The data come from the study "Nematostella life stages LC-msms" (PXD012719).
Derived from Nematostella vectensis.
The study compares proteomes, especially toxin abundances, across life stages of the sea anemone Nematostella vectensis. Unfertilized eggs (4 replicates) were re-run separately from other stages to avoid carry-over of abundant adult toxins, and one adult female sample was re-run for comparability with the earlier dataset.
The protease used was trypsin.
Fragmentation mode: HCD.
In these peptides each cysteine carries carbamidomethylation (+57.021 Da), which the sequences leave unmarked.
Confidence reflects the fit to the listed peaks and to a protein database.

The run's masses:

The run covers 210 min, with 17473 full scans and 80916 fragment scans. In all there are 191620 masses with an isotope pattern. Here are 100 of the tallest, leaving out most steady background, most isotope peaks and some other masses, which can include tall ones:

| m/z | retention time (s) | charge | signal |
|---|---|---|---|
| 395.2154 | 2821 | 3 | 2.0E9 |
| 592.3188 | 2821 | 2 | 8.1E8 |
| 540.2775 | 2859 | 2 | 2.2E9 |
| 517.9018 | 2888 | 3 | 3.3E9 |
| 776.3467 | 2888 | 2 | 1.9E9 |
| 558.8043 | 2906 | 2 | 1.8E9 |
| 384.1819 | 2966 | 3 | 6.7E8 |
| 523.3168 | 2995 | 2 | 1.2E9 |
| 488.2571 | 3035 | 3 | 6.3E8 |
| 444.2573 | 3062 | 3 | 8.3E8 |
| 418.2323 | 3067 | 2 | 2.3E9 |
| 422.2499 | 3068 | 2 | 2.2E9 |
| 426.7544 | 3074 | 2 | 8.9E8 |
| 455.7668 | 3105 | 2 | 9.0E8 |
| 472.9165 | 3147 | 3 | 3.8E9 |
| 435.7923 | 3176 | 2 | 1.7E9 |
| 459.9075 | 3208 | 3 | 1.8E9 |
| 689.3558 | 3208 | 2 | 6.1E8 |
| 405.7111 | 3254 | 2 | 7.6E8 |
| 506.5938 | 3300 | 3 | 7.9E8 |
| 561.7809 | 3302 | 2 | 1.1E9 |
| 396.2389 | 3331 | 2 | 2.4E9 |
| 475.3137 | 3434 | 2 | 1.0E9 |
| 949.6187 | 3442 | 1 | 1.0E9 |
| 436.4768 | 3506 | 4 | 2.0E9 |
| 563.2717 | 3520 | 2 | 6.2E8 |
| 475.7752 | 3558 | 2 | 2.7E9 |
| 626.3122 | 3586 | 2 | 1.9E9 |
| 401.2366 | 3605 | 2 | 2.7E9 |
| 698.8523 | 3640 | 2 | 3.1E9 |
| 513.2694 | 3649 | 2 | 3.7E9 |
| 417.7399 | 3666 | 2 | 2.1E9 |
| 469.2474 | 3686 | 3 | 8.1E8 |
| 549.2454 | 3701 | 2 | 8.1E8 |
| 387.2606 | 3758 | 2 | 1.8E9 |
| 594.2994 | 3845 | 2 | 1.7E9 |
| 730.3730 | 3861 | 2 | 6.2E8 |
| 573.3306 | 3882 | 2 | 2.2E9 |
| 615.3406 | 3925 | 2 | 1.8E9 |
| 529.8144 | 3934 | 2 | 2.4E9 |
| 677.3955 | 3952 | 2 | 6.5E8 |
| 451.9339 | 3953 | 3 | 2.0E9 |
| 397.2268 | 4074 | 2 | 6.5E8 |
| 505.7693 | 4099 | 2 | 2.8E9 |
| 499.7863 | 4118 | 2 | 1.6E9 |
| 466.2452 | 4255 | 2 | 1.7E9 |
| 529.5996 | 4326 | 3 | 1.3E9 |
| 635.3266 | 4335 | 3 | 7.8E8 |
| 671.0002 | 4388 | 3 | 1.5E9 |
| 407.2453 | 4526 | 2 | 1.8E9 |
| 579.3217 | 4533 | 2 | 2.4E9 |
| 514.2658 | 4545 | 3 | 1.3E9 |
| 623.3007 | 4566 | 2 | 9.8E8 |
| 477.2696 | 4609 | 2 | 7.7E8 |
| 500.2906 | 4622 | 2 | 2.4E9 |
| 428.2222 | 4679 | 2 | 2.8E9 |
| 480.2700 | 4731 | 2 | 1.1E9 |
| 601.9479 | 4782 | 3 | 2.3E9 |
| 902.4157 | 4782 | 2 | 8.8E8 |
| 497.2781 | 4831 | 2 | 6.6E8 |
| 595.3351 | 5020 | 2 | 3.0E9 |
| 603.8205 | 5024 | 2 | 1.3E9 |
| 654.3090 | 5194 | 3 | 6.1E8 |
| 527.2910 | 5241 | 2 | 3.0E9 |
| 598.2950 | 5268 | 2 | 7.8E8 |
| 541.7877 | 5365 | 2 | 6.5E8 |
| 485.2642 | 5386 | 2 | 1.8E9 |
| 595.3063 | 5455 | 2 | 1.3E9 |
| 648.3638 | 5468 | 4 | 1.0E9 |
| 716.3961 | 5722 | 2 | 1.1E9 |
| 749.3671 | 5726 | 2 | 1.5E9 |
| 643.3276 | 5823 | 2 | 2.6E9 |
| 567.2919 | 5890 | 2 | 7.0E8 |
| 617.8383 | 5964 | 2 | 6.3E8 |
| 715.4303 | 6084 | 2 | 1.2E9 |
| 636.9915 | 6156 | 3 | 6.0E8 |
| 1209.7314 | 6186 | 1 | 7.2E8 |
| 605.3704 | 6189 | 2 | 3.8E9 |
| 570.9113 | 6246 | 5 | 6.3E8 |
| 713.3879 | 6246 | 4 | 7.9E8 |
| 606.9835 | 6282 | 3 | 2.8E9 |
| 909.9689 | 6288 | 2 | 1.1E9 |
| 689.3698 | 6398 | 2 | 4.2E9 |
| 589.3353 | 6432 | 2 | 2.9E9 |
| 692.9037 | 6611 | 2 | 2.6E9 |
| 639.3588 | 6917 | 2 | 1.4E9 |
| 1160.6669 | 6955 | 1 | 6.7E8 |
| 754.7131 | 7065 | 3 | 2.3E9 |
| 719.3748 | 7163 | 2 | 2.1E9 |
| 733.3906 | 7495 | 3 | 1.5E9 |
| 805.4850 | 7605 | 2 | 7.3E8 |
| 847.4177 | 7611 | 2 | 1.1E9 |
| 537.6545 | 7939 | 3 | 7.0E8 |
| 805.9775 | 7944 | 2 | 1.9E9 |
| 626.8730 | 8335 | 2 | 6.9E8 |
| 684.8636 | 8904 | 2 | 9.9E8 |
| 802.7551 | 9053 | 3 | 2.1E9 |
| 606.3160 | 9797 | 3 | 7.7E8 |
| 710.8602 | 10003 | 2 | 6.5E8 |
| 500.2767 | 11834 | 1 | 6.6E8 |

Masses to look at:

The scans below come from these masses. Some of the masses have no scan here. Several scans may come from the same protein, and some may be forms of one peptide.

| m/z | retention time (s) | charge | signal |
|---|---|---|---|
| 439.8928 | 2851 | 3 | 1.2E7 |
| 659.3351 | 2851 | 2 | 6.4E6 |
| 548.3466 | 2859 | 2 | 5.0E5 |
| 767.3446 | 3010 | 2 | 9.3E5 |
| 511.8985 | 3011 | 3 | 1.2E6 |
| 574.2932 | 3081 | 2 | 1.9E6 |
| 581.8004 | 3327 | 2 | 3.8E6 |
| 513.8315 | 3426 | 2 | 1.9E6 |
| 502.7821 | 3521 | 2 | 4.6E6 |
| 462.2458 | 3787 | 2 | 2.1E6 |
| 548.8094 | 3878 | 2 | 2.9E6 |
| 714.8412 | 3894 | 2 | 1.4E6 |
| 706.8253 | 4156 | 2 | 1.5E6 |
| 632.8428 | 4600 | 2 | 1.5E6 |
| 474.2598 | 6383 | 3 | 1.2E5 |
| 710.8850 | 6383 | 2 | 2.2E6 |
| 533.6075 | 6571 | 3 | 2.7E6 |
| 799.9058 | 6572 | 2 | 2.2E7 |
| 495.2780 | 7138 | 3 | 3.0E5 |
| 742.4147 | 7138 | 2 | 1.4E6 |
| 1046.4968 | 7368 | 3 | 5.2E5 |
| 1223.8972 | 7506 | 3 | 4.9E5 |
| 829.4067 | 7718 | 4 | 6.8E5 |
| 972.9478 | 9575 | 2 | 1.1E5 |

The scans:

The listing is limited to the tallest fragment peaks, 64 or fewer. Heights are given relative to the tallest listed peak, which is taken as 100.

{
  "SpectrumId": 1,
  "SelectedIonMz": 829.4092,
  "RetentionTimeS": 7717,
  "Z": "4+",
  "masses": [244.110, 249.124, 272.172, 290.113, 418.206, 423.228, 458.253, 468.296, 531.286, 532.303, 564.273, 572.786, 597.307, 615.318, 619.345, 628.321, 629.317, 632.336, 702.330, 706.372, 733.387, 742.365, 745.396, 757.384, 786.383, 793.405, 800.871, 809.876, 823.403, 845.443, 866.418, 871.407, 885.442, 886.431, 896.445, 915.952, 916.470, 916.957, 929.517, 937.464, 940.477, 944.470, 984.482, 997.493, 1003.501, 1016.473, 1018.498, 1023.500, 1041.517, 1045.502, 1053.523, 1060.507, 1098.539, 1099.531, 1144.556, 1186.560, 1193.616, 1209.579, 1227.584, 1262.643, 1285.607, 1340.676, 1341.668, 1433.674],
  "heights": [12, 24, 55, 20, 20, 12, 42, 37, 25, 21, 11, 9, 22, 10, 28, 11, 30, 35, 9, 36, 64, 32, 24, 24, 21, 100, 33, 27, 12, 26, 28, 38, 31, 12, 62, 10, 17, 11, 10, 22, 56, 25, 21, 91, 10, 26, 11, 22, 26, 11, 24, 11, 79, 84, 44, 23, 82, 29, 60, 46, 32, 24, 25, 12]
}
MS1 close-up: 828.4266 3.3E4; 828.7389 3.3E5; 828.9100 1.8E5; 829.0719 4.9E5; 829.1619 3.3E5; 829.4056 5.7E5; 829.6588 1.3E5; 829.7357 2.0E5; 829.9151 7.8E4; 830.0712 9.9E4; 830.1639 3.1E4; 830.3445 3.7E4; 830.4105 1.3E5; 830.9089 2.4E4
Fragment annotation: none made
Top candidate: unknown

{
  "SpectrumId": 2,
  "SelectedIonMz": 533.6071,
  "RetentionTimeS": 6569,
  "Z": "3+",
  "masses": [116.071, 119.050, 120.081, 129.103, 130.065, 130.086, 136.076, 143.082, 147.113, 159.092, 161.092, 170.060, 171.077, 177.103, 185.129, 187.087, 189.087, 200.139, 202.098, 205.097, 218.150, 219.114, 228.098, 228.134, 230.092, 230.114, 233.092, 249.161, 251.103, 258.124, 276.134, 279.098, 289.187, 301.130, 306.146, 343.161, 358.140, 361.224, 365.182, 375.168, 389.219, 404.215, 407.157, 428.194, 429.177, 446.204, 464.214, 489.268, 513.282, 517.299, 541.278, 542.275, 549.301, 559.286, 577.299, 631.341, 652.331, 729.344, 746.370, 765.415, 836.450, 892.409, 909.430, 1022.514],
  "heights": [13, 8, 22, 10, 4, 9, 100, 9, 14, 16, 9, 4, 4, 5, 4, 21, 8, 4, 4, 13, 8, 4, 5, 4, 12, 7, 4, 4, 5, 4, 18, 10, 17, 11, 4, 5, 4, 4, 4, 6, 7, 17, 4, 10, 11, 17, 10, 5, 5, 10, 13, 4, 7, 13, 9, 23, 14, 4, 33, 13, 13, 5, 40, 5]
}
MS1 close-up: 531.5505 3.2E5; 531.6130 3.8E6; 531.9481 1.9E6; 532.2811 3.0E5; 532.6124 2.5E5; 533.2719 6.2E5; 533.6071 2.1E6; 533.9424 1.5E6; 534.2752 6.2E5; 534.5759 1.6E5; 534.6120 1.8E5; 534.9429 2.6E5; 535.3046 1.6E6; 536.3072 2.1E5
Fragment annotation: 147.113 -> y1 +K, 218.150 -> y2 +A, 289.187 -> y3 +A, 404.215 -> y4 +D, 517.299 -> y5 +L, 631.341 -> y6 +N, 746.370 -> y7 +D, 909.430 -> y8 +Y, 1022.514 -> y9 +I, 189.087 -> b2 +ST, 464.214 -> b5 +GFA, 577.299 -> b6 +L, 129.103 -> y1-H2O, 130.086 -> y1-NH3, 200.139 -> y2-H2O, 729.344 -> y7-NH3, 892.409 -> y8-NH3, 171.077 -> b2-H2O, 228.098 -> b3-H2O, 375.168 -> b4-H2O, 446.204 -> b5-H2O, 559.286 -> b6-H2O, 161.092 -> a2, 549.301 -> a6, 143.082 -> int(AA), 177.103 -> int(GF-CO), 185.129 -> int(AL), 205.097 -> int(GF), 219.114 -> int(FA), 228.134 -> int(NL), 251.103 -> int(YD-CO), 276.134 -> int(GFA), 279.098 -> int(YD), 306.146 -> int(TGF), 343.161 -> int(DNL), 389.219 -> int(GFAL), 120.081 -> immonium F, 136.076 -> immonium Y
Top candidate: STGFALIYDNLDAAK
Match confidence: confident
From: 40S ribosomal protein S24 (NEMVEDRAFT_v1g244934, A7SFM1)

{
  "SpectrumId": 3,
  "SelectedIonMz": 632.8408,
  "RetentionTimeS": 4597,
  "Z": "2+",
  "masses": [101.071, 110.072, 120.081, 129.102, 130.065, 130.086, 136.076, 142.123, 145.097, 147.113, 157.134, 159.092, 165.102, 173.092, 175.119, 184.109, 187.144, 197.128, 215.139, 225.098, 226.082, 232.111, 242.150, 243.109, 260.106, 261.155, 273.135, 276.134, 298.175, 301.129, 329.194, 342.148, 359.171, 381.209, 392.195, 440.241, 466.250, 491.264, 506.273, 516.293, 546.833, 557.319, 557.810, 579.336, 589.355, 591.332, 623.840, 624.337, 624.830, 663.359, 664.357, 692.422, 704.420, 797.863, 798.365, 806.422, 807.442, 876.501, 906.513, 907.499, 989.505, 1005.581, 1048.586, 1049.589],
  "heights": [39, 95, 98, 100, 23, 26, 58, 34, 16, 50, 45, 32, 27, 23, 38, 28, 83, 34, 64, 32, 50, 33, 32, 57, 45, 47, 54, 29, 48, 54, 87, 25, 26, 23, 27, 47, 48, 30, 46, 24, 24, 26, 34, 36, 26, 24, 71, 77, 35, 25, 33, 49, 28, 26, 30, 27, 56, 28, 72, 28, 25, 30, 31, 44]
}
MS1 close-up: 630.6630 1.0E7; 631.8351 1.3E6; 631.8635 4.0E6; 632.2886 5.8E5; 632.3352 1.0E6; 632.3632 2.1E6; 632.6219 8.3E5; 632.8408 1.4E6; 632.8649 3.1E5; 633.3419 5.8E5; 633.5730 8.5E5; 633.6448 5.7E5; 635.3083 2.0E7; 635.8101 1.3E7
Fragment annotation: 175.119 -> y1 +R, 329.194 -> y3 +PG, 466.250 -> y4 +H, 579.336 -> y5 +L, 692.422 -> y6 +I, 807.442 -> y7 +D, 906.513 -> y8 +V, 1005.581 -> y9 +V, 260.106 -> b2 +QM, 359.171 -> b3 +V, 342.148 -> b3-NH3, 101.071 -> a1, 232.111 -> a2, 623.840 -> precursor-H2O(2+), 624.337 -> precursor-NH3(2+), 110.072 -> immonium H
Top candidate: QMVVDILHPGR
Match confidence: probable
From: 40S ribosomal protein S24 (NEMVEDRAFT_v1g244934, A7SFM1)

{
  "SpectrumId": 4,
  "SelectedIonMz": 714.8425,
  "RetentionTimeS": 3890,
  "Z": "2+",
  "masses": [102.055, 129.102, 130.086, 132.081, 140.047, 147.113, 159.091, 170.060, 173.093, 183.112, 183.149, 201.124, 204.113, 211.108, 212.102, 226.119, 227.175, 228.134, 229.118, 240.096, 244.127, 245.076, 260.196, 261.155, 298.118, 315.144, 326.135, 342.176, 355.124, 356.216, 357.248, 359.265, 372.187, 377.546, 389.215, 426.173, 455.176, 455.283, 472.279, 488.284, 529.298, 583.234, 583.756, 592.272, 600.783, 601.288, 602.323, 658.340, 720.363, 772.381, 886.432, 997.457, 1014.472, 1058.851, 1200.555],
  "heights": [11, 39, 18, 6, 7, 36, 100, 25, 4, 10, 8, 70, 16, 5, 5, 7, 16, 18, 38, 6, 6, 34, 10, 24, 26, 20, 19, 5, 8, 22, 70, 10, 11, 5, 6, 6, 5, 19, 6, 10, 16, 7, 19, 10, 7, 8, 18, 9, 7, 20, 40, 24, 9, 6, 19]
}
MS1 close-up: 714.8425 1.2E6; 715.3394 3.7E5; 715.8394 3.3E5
Fragment annotation: 147.113 -> y1 +K, 260.196 -> y2 +I, 357.248 -> y3 +P, 472.279 -> y4 +D, 529.298 -> y5 +G, 658.340 -> y6 +E, 772.381 -> y7 +N, 886.432 -> y8 +N, 1014.472 -> y9 +Q, 1200.555 -> y10 +W, 600.783 -> y10(2+), 229.118 -> b2 +VE, 129.102 -> y1-H2O, 130.086 -> y1-NH3, 997.457 -> y9-NH3, 592.272 -> y10-NH3(2+), 211.108 -> b2-H2O, 201.124 -> a2, 315.144 -> int(WQ), 102.055 -> immonium E, 159.091 -> immonium W, 601.288 -> y10(2+) 13C
Top candidate: VEWQNNEGDPIK
Match confidence: confident
From: Nicotinate-nucleotide pyrophosphorylase [carboxylating] (qprt, A7SG73)

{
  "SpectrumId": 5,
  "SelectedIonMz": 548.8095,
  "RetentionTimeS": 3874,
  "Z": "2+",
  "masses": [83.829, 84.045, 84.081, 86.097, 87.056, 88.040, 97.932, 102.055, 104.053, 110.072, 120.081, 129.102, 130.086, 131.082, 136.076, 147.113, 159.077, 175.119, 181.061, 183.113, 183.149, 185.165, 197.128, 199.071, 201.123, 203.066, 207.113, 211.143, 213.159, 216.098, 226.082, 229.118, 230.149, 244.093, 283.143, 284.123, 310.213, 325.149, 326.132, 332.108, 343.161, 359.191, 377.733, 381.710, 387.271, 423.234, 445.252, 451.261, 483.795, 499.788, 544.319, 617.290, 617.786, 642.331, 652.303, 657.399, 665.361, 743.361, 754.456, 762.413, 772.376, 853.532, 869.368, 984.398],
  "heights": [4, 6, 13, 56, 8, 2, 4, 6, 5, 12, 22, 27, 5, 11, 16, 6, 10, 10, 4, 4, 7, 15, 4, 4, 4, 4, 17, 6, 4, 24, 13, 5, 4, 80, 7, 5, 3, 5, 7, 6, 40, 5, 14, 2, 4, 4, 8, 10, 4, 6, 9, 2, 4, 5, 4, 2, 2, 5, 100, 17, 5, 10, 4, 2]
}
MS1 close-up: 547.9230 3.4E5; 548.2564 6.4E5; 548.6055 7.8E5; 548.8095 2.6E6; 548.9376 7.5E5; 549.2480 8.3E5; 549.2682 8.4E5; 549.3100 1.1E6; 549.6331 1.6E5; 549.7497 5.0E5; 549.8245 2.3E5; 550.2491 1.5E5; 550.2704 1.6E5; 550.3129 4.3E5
Fragment annotation: 175.119 -> y1 +R, 445.252 -> y4 +GVN, 544.319 -> y5 +V, 657.399 -> y6 +L, 754.456 -> y7 +P, 377.733 -> y7(2+), 853.532 -> y8 +V, 244.093 -> b2 +NE, 343.161 -> b3 +V, 226.082 -> b2-H2O, 325.149 -> b3-H2O, 326.132 -> b3-NH3, 87.056 -> a1, 216.098 -> a2, 183.149 -> int(PL-CO), 185.165 -> int(LV-CO), 197.128 -> int(VP), 201.123 -> int(EV-CO), 211.143 -> int(PL), 213.159 -> int(LV), 229.118 -> int(EV), 310.213 -> int(VPL), 84.045 -> immonium E-H2O, 86.097 -> immonium L/I, 102.055 -> immonium E
Top candidate: NEVPLVGVNR
Match confidence: confident
From: Eukaryotic translation initiation factor 3 subunit D (v1g235689, A7SMR1)

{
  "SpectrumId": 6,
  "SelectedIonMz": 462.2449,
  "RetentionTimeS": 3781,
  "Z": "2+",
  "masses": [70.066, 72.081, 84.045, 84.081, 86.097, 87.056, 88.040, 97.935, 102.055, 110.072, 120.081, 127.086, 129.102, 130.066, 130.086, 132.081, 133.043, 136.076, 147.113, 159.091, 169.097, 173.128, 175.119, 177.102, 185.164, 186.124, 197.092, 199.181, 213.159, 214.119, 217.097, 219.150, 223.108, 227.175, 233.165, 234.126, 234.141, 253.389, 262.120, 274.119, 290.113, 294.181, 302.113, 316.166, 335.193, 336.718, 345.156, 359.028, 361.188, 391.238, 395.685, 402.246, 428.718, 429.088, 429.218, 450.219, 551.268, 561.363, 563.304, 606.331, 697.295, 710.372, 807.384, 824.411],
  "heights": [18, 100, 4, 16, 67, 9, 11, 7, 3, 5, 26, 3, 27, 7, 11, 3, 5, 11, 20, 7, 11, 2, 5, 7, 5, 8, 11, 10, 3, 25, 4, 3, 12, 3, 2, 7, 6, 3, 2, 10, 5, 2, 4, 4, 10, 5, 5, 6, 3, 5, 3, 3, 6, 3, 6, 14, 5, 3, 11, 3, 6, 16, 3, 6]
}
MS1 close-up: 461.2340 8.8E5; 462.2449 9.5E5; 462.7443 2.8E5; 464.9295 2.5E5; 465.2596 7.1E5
Fragment annotation: 147.113 -> y1 +K, 335.193 -> y3 +TS, 450.219 -> y4 +D, 563.304 -> y5 +L, 710.372 -> y6 +F, 824.411 -> y7 +N, 214.119 -> b2 +VN, 361.188 -> b3 +F, 129.102 -> y1-H2O, 130.086 -> y1-NH3, 217.097 -> y4-NH3(2+), 807.384 -> y7-NH3, 197.092 -> b2-NH3, 186.124 -> a2, 234.126 -> int(NF-CO), 262.120 -> int(NF), 72.081 -> immonium V, 84.081 -> immonium K-NH3, 86.097 -> immonium L/I, 87.056 -> immonium N, 88.040 -> immonium D, 120.081 -> immonium F
Top candidate: VNFLDTSK
Match confidence: confident
From: Eukaryotic translation initiation factor 3 subunit D (v1g235689, A7SMR1)

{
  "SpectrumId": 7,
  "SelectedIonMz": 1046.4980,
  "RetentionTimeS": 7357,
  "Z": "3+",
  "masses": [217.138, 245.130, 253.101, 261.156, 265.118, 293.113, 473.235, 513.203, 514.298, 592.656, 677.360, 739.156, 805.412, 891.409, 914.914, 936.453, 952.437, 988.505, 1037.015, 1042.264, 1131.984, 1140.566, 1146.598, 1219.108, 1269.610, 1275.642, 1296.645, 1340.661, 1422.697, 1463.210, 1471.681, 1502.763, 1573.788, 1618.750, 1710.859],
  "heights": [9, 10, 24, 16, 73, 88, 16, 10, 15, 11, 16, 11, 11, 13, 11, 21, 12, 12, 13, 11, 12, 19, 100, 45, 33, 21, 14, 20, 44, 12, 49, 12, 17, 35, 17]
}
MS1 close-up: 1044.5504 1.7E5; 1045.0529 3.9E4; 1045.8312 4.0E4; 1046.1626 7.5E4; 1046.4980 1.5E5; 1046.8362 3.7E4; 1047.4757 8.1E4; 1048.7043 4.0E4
Fragment annotation: 514.298 -> y4, 677.360 -> y5 +Y, 805.412 -> y6 +Q, 936.453 -> y7 +M, 1146.598 -> y9 +PI, 1275.642 -> y10 +E, 1502.763 -> y12 +NL, 1573.788 -> y13 +A, 1710.859 -> y14 +H, 1340.661 -> y23(2+), 293.113 -> b2 +YE, 513.203 -> b4 +YG, 952.437 -> b9-H2O, 265.118 -> a2, 217.138 -> int(IM-CO), 245.130 -> int(IM)
Top candidate: YEYGSTGVLEYYHANLEPIMQYPELR with an M+2 precursor
Match confidence: probable
From: CYRIA/CYRIB Rac1 binding domain-containing protein (NEMVEDRAFT_v1g242616, A7S3J0)

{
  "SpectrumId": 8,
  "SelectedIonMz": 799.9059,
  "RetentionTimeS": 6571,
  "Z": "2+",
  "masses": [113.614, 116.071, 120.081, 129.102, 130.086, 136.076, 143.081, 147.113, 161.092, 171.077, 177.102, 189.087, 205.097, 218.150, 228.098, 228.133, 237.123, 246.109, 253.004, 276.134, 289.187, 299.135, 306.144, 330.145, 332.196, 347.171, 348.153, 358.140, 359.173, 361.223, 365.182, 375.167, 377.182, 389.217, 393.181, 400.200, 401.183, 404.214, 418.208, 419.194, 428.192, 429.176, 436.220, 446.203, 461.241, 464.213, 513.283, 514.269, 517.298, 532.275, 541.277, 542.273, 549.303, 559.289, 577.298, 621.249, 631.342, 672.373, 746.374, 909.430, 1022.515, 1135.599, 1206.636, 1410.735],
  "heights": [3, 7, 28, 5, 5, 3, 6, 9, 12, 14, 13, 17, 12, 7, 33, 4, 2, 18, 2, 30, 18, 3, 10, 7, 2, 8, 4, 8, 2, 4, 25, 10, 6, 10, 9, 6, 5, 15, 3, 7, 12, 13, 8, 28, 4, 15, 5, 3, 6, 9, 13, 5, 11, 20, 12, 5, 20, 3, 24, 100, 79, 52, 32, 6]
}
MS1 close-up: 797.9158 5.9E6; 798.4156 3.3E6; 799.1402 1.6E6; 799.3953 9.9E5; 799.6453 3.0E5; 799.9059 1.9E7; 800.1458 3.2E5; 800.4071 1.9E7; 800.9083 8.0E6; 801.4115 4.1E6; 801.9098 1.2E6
Same neutral mass as scan 2, at another charge and at about the same time. The peaks in common include scan 2's y2, y3, y4, y5, y6, y7, y8 and y9.
Fragment annotation: 147.113 -> y1 +K, 218.150 -> y2 +A, 289.187 -> y3 +A, 404.214 -> y4 +D, 517.298 -> y5 +L, 631.342 -> y6 +N, 746.374 -> y7 +D, 909.430 -> y8 +Y, 1022.515 -> y9 +I, 1135.599 -> y10 +L, 1206.636 -> y11 +A, 1410.735 -> y13 +GF, 189.087 -> b2 +ST, 246.109 -> b3 +G, 393.181 -> b4 +F, 464.213 -> b5 +A, 577.298 -> b6 +L, 129.102 -> y1-H2O, 130.086 -> y1-NH3, 171.077 -> b2-H2O, 228.098 -> b3-H2O, 375.167 -> b4-H2O, 446.203 -> b5-H2O, 559.289 -> b6-H2O, 672.373 -> b7-H2O, 161.092 -> a2, 365.182 -> a4, 436.220 -> a5, 549.303 -> a6, 143.081 -> int(AA), 177.102 -> int(GF-CO), 205.097 -> int(GF), 228.133 -> int(NL), 276.134 -> int(GFA), 306.144 -> int(TGF), 332.196 -> int(FAL), 377.182 -> int(TGFA), 389.217 -> int(GFAL), 120.081 -> immonium F, 136.076 -> immonium Y
Top candidate: STGFALIYDNLDAAK
Match confidence: confident
From: 40S ribosomal protein S24 (NEMVEDRAFT_v1g244934, A7SFM1)

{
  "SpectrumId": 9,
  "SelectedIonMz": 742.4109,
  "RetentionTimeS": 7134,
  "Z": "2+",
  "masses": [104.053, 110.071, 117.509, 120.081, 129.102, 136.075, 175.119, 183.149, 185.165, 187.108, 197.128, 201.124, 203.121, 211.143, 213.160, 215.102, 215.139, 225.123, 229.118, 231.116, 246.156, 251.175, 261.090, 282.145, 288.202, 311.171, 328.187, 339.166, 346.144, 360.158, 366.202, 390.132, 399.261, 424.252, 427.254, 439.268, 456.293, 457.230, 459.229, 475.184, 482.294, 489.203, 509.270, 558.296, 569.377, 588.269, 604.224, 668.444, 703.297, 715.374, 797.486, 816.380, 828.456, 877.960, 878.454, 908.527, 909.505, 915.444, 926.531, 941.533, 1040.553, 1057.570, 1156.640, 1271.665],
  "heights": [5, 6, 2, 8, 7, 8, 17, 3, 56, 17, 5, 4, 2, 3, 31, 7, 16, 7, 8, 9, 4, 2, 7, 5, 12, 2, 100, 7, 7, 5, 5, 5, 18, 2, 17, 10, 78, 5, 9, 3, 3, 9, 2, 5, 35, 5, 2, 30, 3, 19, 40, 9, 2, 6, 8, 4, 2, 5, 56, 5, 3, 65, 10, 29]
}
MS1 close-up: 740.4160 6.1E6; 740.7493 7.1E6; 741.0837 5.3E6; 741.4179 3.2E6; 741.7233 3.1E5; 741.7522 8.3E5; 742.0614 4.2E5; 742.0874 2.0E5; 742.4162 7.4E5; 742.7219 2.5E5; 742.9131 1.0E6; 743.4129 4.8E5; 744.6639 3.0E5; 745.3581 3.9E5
Fragment annotation: 175.119 -> y1 +R, 246.156 -> y2 +A, 456.293 -> y4 +PI, 569.377 -> y5 +I, 668.444 -> y6 +V, 797.486 -> y7 +E, 926.531 -> y8 +E, 1057.570 -> y9 +M, 1156.640 -> y10 +V, 1271.665 -> y11 +D, 213.160 -> b2 +VL, 328.187 -> b3 +D, 427.254 -> b4 +V, 558.296 -> b5 +M, 816.380 -> b7 +EE, 915.444 -> b8 +V, 439.268 -> y4-NH3, 908.527 -> y8-H2O, 909.505 -> y8-NH3, 185.165 -> a2, 399.261 -> a4, 183.149 -> int(IP-CO), 187.108 -> int(DV-CO), 201.124 -> int(LD-CO), 203.121 -> int(VM-CO), 211.143 -> int(IP), 215.102 -> int(DV), 229.118 -> int(LD), 231.116 -> int(VM), 261.090 -> int(ME), 346.144 -> int(DVM), 360.158 -> int(VME), 390.132 -> int(MEE), 459.229 -> int(LDVM), 475.184 -> int(DVME), 489.203 -> int(VMEE), 104.053 -> immonium M
Top candidate: VLDVMEEVIPIAR
Match confidence: confident
From: polyribonucleotide nucleotidyltransferase (NEMVEDRAFT_v1g30443, A7RP27)

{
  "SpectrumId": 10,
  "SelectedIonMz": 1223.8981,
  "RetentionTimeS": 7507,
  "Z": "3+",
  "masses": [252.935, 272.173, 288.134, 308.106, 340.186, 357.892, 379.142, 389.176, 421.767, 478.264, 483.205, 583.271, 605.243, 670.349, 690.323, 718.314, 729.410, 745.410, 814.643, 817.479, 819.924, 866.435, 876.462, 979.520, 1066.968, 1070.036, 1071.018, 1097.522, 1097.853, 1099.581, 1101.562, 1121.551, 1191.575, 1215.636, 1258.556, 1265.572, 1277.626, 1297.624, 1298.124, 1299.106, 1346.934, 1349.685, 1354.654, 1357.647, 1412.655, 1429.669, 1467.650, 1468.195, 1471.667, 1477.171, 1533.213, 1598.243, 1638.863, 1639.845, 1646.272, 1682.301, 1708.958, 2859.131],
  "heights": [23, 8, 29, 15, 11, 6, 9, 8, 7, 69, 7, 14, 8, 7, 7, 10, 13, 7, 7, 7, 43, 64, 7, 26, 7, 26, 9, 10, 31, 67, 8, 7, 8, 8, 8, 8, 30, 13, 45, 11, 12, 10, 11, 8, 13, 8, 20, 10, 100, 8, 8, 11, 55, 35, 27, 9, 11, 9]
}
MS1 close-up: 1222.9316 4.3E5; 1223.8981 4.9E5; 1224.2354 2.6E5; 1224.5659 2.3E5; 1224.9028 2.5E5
Fragment annotation: 478.264 -> y4, 866.435 -> y7 +PYQ, 979.520 -> y8 +I, 1638.863 -> y14, 819.924 -> y14(2+), 1070.036 -> y19(2+), 1191.575 -> y21(2+) +GW, 1297.624 -> y23(2+) +PD, 1412.655 -> y25(2+) +DN(deam), 1533.213 -> y27(2+) +IQ, 1646.272 -> y29(2+) +PE, 308.106 -> b2 +FC, 379.142 -> b3 +A, 605.243 -> b5 +PE, 718.314 -> b6 +I, 1467.650 -> y26-H2O(2+), 690.323 -> a6, 340.186 -> int(PEI), 583.271 -> int(PEIQD)
Top candidate: FCAPEIQDN(deam)PDGWGPCSVPTAFKDIPYQPFSK
Match confidence: likely
Also possible: FCAPEIQ(deam)DNPDGWGPCSVPTAFKDIPYQPFSK (unlikely)
From: Eukaryotic translation initiation factor 3 subunit D (v1g235689, A7SMR1), if the peptide is right

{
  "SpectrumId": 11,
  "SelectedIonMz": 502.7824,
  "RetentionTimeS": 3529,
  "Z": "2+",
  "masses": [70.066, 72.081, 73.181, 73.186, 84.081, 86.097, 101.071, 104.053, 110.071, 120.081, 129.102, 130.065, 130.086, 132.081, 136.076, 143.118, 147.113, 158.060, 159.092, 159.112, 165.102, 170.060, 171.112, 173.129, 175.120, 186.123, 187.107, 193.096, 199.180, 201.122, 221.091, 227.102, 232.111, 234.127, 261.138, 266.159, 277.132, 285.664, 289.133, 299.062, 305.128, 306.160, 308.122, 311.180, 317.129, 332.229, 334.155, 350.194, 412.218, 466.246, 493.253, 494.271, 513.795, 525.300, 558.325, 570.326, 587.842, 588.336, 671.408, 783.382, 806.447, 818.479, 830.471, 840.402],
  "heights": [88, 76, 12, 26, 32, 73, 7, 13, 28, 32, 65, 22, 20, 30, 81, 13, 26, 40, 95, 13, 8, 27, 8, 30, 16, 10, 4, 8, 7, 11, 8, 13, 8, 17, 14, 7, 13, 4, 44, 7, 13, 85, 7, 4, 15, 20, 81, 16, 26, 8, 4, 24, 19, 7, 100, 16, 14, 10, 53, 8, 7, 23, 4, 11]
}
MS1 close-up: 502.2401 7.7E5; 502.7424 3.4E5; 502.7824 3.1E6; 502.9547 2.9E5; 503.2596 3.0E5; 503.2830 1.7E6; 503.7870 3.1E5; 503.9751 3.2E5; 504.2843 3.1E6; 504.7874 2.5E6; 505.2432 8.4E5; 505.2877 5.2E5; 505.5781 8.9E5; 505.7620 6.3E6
Fragment annotation: 147.113 -> y1 +K, 332.229 -> y3 +GK, 558.325 -> y5 +PE, 671.408 -> y6 +I, 818.479 -> y7 +F, 334.155 -> b2 +WF, 129.102 -> y1-H2O, 130.086 -> y1-NH3, 306.160 -> a2, 494.271 -> precursor-NH3(2+), 186.123 -> int(GK), 227.102 -> int(PE), 412.218 -> int(PEGK), 70.066 -> immonium P, 84.081 -> immonium K-NH3, 86.097 -> immonium L/I, 120.081 -> immonium F, 159.092 -> immonium W
Top candidate: WFIPEGKK
Match confidence: confident
From: Uncharacterized protein (NEMVEDRAFT_v1g241950, A7S0B2)

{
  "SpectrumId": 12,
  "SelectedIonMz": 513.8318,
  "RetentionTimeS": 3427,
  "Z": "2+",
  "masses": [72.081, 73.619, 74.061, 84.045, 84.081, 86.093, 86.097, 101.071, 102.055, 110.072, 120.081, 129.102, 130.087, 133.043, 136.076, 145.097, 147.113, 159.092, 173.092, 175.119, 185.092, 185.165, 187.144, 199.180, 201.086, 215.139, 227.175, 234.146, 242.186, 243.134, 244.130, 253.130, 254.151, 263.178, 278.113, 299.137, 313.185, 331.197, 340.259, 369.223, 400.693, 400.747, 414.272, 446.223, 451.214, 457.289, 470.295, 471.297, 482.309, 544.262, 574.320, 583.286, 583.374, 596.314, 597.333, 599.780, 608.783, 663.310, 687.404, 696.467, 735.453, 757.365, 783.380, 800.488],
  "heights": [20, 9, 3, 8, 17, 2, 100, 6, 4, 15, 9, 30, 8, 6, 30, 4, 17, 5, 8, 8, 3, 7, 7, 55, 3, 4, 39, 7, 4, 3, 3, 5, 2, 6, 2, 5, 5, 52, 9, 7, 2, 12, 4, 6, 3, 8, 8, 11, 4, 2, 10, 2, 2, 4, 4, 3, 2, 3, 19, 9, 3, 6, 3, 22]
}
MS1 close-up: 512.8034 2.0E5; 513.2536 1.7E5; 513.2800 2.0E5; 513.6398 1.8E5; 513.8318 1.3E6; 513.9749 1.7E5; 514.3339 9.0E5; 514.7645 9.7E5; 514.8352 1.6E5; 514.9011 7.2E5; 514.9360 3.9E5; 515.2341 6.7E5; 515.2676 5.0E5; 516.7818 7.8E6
Fragment annotation: 147.113 -> y1 +K, 234.146 -> y2 +S, 331.197 -> y3 +P, 446.223 -> y4 +D, 574.320 -> y5 +K, 687.404 -> y6 +L, 800.488 -> y7 +I, 400.747 -> y7(2+), 457.289 -> y8(2+) +L, 227.175 -> b2 +LL, 340.259 -> b3 +I, 696.467 -> b6 +LKD, 129.102 -> y1-H2O, 130.087 -> y1-NH3, 313.185 -> y3-H2O, 199.180 -> a2, 185.092 -> int(PS), 242.186 -> int(LK), 244.130 -> int(KD), 470.295 -> int(ILKD), 84.081 -> immonium K-NH3, 86.097 -> immonium L/I
Top candidate: LLILKDPSK
Match confidence: confident
From: Eukaryotic translation initiation factor 3 subunit D (v1g235689, A7SMR1)

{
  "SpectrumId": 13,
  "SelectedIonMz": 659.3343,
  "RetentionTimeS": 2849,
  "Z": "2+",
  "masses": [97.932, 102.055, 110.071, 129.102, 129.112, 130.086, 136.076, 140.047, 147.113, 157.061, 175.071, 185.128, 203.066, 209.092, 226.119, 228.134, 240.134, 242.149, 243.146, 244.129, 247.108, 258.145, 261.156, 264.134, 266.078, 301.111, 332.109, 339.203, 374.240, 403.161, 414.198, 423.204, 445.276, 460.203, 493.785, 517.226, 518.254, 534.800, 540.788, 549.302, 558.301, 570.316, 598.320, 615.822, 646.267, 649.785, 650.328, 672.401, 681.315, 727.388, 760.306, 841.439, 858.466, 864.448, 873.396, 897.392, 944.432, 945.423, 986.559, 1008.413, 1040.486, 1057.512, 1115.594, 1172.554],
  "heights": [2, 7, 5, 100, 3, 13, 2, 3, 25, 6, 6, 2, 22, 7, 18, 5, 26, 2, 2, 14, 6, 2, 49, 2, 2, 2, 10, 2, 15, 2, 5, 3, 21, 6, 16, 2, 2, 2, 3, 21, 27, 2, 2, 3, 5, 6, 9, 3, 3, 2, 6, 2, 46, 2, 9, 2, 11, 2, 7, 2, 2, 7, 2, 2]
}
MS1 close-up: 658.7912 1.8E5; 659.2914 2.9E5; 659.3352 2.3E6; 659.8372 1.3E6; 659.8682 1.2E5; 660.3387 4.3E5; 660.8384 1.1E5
Fragment annotation: 147.113 -> y1 +K, 261.156 -> y2 +N, 374.240 -> y3 +L, 445.276 -> y4 +A, 672.401 -> y6 +NI, 858.466 -> y8 +GE, 986.559 -> y9 +K, 493.785 -> y9(2+), 1115.594 -> y10 +E, 558.301 -> y10(2+), 615.822 -> y11(2+) +D, 203.066 -> b2 +SD, 332.109 -> b3 +E, 460.203 -> b4 +K, 517.226 -> b5 +G, 646.267 -> b6 +E, 760.306 -> b7 +N, 873.396 -> b8 +I, 944.432 -> b9 +A, 1057.512 -> b10 +L, 129.102 -> y1-H2O, 130.086 -> y1-NH3, 243.146 -> y2-H2O, 244.129 -> y2-NH3, 841.439 -> y8-NH3, 549.302 -> y10-H2O(2+), 1040.486 -> b10-NH3, 175.071 -> a2, 650.328 -> precursor-H2O(2+), 185.128 -> int(IA), 228.134 -> int(NI), 240.134 -> int(EK-H2O), 258.145 -> int(EK), 414.198 -> int(GENI), 102.055 -> immonium E
Top candidate: SDEKGENIALNK
Match confidence: confident
From: Uncharacterized protein (NEMVEDRAFT_v1g241950, A7S0B2)

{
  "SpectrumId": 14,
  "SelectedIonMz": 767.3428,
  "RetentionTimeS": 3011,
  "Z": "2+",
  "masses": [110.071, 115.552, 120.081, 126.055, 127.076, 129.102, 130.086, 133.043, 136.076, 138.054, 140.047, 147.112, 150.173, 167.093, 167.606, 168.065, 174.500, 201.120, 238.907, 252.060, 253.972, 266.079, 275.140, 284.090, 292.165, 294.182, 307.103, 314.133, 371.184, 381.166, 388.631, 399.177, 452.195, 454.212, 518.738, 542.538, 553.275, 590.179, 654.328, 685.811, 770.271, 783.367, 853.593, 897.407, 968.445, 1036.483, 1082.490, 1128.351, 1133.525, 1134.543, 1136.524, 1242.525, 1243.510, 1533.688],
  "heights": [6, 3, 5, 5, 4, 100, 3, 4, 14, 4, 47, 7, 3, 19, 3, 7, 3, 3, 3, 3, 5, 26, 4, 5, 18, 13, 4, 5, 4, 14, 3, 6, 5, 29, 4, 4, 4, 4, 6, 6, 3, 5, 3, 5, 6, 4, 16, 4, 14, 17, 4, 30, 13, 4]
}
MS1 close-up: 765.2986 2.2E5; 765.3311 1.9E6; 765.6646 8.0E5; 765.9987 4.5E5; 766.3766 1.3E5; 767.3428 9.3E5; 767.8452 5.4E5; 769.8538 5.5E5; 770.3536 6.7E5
Fragment annotation: 147.112 -> y1 +K, 294.182 -> y2 +F, 454.212 -> y3 +C, 553.275 -> y4 +V, 654.328 -> y5 +T, 783.367 -> y6 +E, 897.407 -> y7 +N, 968.445 -> y8 +A, 1082.490 -> y9 +N, 1242.525 -> y10 +C, 685.811 -> y11(2+) +K, 292.165 -> b2 +YK, 452.195 -> b3 +C, 129.102 -> y1-H2O, 130.086 -> y1-NH3, 275.140 -> b2-NH3, 1533.688 -> precursor, 120.081 -> immonium F, 133.043 -> immonium C(cam), 136.076 -> immonium Y
Top candidate: YKCNANETVCFK
Match confidence: confident
From: histone acetyltransferase (NEMVEDRAFT_v1g120818, A7SJR8)

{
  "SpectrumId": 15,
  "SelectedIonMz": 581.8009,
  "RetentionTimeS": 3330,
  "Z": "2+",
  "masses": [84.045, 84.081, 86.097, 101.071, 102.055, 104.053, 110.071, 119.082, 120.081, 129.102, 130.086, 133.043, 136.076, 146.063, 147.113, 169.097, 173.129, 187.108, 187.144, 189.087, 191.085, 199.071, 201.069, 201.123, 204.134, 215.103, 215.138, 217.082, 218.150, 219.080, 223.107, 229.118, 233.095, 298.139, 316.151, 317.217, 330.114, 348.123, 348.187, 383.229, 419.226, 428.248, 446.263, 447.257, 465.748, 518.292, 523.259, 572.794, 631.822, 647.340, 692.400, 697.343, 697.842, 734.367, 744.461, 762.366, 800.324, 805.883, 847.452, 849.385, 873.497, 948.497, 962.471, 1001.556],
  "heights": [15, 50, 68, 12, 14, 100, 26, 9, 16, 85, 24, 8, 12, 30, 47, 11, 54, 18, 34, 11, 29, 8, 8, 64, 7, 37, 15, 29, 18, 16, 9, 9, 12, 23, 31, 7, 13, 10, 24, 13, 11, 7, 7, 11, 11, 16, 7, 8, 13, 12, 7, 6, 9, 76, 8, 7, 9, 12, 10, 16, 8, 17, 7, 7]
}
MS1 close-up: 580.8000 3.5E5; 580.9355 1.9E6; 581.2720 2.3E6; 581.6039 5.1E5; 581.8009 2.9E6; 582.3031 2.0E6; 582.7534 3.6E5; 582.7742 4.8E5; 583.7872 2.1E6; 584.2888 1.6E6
Fragment annotation: 147.113 -> y1 +K, 348.187 -> y4 +GGS, 447.257 -> y5 +V, 518.292 -> y6 +A, 647.340 -> y7 +E, 734.367 -> y8 +S, 847.452 -> y9 +I, 948.497 -> y10 +T, 215.103 -> b2 +VD, 316.151 -> b3 +T, 129.102 -> y1-H2O, 130.086 -> y1-NH3, 465.748 -> y10-H2O(2+), 523.259 -> y11-H2O(2+), 298.139 -> b3-H2O, 187.108 -> a2, 572.794 -> precursor-H2O(2+), 84.045 -> immonium E-H2O, 84.081 -> immonium K-NH3, 86.097 -> immonium L/I, 102.055 -> immonium E
Top candidate: VDTISEAVGGSK
Match confidence: confident
From: polyribonucleotide nucleotidyltransferase (NEMVEDRAFT_v1g30443, A7RP27)

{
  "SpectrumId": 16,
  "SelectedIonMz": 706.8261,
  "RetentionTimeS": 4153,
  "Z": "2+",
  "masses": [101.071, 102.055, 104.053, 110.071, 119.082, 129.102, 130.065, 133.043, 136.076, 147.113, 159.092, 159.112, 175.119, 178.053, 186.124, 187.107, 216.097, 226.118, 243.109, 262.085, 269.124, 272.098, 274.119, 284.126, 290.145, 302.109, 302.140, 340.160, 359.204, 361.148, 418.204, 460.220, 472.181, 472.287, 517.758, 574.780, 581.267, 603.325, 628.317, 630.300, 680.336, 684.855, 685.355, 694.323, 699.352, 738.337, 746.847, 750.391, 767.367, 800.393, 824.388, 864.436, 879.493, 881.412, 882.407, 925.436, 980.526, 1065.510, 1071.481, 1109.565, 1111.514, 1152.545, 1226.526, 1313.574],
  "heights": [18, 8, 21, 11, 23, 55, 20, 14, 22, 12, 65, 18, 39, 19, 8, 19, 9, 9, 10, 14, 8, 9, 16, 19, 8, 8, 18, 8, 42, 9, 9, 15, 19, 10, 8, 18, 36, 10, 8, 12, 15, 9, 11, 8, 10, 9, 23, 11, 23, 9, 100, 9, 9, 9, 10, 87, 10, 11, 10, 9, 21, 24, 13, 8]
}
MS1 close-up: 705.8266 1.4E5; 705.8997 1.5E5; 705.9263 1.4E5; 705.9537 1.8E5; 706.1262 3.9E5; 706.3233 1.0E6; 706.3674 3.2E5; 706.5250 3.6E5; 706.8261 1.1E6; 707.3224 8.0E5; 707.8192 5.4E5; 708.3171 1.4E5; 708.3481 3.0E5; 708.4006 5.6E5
Fragment annotation: 175.119 -> y1 +R, 290.145 -> y2 +D, 418.204 -> y3 +Q, 581.267 -> y4 +Y, 680.336 -> y5 +V, 767.367 -> y6 +S, 824.388 -> y7 +G, 925.436 -> y8 +T, 1111.514 -> y9 +W, 1313.574 -> y11 +SD, 187.107 -> b2 +VS, 284.126 -> b3-H2O, 159.112 -> a2, 101.071 -> immonium Q, 136.076 -> immonium Y, 159.092 -> immonium W
Top candidate: VSDWTGSVYQDR
Match confidence: confident
From: Eukaryotic translation initiation factor 3 subunit D (v1g235689, A7SMR1)

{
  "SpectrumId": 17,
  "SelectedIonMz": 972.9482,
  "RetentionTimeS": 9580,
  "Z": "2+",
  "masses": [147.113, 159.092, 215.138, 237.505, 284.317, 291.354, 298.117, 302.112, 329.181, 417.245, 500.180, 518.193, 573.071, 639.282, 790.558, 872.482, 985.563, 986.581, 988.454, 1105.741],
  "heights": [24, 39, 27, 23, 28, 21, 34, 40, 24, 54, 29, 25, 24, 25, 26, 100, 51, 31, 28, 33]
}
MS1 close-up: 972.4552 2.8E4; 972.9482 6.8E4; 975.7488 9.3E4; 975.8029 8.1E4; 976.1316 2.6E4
Fragment annotation: none made
Top candidate: unassigned

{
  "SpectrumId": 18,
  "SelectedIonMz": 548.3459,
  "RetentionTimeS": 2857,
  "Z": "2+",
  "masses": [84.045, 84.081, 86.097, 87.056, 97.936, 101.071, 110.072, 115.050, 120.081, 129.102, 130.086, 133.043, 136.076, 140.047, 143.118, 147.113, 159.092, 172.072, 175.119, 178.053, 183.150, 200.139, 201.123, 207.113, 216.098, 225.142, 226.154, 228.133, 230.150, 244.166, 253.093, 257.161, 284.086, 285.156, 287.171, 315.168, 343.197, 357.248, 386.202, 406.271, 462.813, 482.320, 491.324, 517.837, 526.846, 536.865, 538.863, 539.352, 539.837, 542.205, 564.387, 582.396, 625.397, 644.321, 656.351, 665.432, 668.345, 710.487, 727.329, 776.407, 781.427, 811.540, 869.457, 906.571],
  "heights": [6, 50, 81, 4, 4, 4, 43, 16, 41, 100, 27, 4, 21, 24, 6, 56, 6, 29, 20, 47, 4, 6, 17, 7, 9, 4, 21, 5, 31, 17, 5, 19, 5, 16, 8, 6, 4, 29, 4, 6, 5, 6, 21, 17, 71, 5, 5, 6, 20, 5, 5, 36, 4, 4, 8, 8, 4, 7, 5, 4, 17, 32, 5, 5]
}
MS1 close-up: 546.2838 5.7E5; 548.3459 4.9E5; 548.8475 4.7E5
Fragment annotation: 147.113 -> y1 +K, 357.248 -> y3 +PI, 582.396 -> y5 +PK, 710.487 -> y6 +K, 811.540 -> y7 +T, 406.271 -> y7(2+), 462.813 -> y8(2+) +L, 491.324 -> y9(2+) +G, 115.050 -> b1 +(carb)-A, 172.072 -> b2 +G, 285.156 -> b3 +L, 386.202 -> b4 +T, 129.102 -> y1-H2O, 130.086 -> y1-NH3, 482.320 -> y9-H2O(2+), 87.056 -> a1, 257.161 -> a3, 539.837 -> precursor-NH3(2+), 84.081 -> immonium K-NH3, 86.097 -> immonium L/I
Top candidate: (carb)-AGLTKPKPIK
Match confidence: probable
From: Uncharacterized protein (NEMVEDRAFT_v1g241950, A7S0B2)

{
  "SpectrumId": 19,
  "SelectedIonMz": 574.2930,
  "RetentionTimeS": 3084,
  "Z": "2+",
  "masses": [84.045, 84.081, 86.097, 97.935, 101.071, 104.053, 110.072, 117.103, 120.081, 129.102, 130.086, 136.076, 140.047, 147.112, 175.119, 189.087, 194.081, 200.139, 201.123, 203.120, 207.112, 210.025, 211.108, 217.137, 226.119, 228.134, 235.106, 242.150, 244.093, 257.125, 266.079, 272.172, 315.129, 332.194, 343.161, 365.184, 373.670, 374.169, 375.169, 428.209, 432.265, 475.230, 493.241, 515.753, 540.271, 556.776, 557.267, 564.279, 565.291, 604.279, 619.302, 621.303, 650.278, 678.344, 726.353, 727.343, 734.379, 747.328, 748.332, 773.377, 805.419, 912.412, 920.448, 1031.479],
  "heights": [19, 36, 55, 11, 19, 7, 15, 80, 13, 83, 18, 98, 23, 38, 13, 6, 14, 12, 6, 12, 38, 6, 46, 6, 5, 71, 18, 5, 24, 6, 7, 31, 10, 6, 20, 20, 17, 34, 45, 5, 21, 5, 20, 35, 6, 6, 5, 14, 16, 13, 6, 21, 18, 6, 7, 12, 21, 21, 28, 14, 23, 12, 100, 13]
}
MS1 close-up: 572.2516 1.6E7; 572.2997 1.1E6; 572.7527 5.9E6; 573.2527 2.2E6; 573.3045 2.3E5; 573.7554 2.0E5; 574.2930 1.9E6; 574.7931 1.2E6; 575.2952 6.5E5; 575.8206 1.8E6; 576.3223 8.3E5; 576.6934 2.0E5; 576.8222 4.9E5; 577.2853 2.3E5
Fragment annotation: 147.112 -> y1 +K, 365.184 -> y3 +SM, 493.241 -> y4 +Q, 621.303 -> y5 +Q, 734.379 -> y6 +L, 805.419 -> y7 +A, 920.448 -> y8 +D, 228.134 -> b2 +VQ, 343.161 -> b3 +D, 129.102 -> y1-H2O, 130.086 -> y1-NH3, 475.230 -> y4-H2O, 604.279 -> y5-NH3, 1031.479 -> y9-NH3, 515.753 -> y9-H2O(2+), 211.108 -> b2-NH3, 200.139 -> a2, 565.291 -> precursor-H2O(2+), 315.129 -> int(QDA), 428.209 -> int(QDAL), 84.045 -> immonium Q-NH3, 84.081 -> immonium K-NH3, 86.097 -> immonium L/I, 101.071 -> immonium Q, 104.053 -> immonium M
Top candidate: VQDALQQSMK
Match confidence: confident
From: Uncharacterized protein (NEMVEDRAFT_v1g160673, A7RMS6)

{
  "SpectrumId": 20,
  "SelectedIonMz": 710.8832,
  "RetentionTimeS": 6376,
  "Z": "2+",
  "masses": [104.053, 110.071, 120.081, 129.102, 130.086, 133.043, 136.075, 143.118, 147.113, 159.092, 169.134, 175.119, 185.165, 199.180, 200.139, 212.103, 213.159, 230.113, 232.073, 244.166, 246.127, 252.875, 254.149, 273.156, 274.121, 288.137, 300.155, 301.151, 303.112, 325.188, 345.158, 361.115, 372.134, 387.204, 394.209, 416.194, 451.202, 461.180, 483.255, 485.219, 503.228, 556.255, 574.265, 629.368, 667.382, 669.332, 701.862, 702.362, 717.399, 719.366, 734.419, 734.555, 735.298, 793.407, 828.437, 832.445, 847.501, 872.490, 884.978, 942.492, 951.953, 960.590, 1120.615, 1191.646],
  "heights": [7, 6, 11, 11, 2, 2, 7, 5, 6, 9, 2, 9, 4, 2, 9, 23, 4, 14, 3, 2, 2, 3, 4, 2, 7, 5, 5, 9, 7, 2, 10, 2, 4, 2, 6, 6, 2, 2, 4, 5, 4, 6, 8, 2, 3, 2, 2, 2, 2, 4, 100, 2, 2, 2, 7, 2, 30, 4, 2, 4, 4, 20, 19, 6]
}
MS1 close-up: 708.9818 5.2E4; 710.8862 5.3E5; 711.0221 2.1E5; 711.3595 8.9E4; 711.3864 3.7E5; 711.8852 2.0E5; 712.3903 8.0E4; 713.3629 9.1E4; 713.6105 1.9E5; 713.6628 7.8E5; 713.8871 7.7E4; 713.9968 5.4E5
Fragment annotation: 175.119 -> y1 +R, 734.419 -> y6, 847.501 -> y7 +I, 960.590 -> y8 +L, 1120.615 -> y9 +C, 1191.646 -> y10 +A, 230.113 -> b3 +ASA, 301.151 -> b4 +A, 461.180 -> b5 +C, 574.265 -> b6 +L, 717.399 -> y6-NH3, 212.103 -> b3-H2O, 556.255 -> b6-H2O, 669.332 -> b7-H2O, 273.156 -> a4, 702.362 -> precursor-NH3(2+), 232.073 -> int(AC), 246.127 -> int(CL-CO), 274.121 -> int(CL), 300.155 -> int(PTT), 303.112 -> int(AAC), 345.158 -> int(ACL), 387.204 -> int(CLI), 416.194 -> int(AACL), 120.081 -> immonium F, 133.043 -> immonium C(cam)
Top candidate: ASAACLIPTTFLR
Match confidence: confident
From: polyribonucleotide nucleotidyltransferase (NEMVEDRAFT_v1g30443, A7RP27)

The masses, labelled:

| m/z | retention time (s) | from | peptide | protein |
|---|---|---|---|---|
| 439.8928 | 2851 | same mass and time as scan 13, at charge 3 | SDEKGENIALNK | Uncharacterized protein (A7S0B2) |
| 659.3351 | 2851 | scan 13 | SDEKGENIALNK | Uncharacterized protein (A7S0B2) |
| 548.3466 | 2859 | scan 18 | (carb)-AGLTKPKPIK | Uncharacterized protein (A7S0B2) |
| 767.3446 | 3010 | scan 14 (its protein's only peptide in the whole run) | YKCNANETVCFK | histone acetyltransferase (A7SJR8) (rests on one peptide) |
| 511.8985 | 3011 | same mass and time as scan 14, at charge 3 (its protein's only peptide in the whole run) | YKCNANETVCFK | histone acetyltransferase (A7SJR8) (rests on one peptide) |
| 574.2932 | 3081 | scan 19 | VQDALQQSMK | Uncharacterized protein (A7RMS6) |
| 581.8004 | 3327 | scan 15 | VDTISEAVGGSK | polyribonucleotide nucleotidyltransferase (A7RP27) |
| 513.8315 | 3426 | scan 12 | LLILKDPSK | v1g235689 |
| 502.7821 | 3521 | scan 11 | WFIPEGKK | Uncharacterized protein (A7S0B2) |
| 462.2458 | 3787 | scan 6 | VNFLDTSK | v1g235689 |
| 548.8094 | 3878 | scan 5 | NEVPLVGVNR | v1g235689 |
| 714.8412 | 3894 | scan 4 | VEWQNNEGDPIK | qprt |
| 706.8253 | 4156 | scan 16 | VSDWTGSVYQDR | v1g235689 |
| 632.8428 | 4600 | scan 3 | QMVVDILHPGR | 40S ribosomal protein S24 (A7SFM1) |
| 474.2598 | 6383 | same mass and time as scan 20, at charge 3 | ASAACLIPTTFLR | polyribonucleotide nucleotidyltransferase (A7RP27) |
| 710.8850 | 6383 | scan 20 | ASAACLIPTTFLR | polyribonucleotide nucleotidyltransferase (A7RP27) |
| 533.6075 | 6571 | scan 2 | STGFALIYDNLDAAK | 40S ribosomal protein S24 (A7SFM1) |
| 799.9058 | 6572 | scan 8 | STGFALIYDNLDAAK | 40S ribosomal protein S24 (A7SFM1) |
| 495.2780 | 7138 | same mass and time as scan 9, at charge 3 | VLDVMEEVIPIAR | polyribonucleotide nucleotidyltransferase (A7RP27) |
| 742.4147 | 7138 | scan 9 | VLDVMEEVIPIAR | polyribonucleotide nucleotidyltransferase (A7RP27) |
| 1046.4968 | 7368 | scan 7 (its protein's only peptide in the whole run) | YEYGSTGVLEYYHANLEPIMQYPELR with an M+2 precursor | CYRIA/CYRIB Rac1 binding domain-containing protein (A7S3J0) (rests on one peptide) |
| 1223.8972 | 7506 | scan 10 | FCAPEIQDN(deam)PDGWGPCSVPTAFKDIPYQPFSK (uncertain) | v1g235689, if the peptide is right |
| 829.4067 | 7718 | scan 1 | unassigned | - |
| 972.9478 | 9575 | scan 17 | unassigned | - |

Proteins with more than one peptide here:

- Scans 2, 3 and 8: 2 peptides of 40S ribosomal protein S24 (NEMVEDRAFT_v1g244934, A7SFM1). These scans cover residues 23-33 and 70-84 of its 132 residues.
- Scans 5, 6, 12 and 16: 4 peptides of Eukaryotic translation initiation factor 3 subunit D (v1g235689, A7SMR1). These scans cover residues 45-56, 223-232, 461-468 and 512-520 of its 563 residues. Scan 10 may belong here too.
- Scans 9, 15 and 20: 3 peptides of polyribonucleotide nucleotidyltransferase (NEMVEDRAFT_v1g30443, A7RP27). These scans cover residues 54-66, 355-366 and 536-548 of its 710 residues.
- Scans 11, 13 and 18: 3 peptides of Uncharacterized protein (NEMVEDRAFT_v1g241950, A7S0B2). These scans cover residues 91-98, 121-132 and 145-154 of its 157 residues.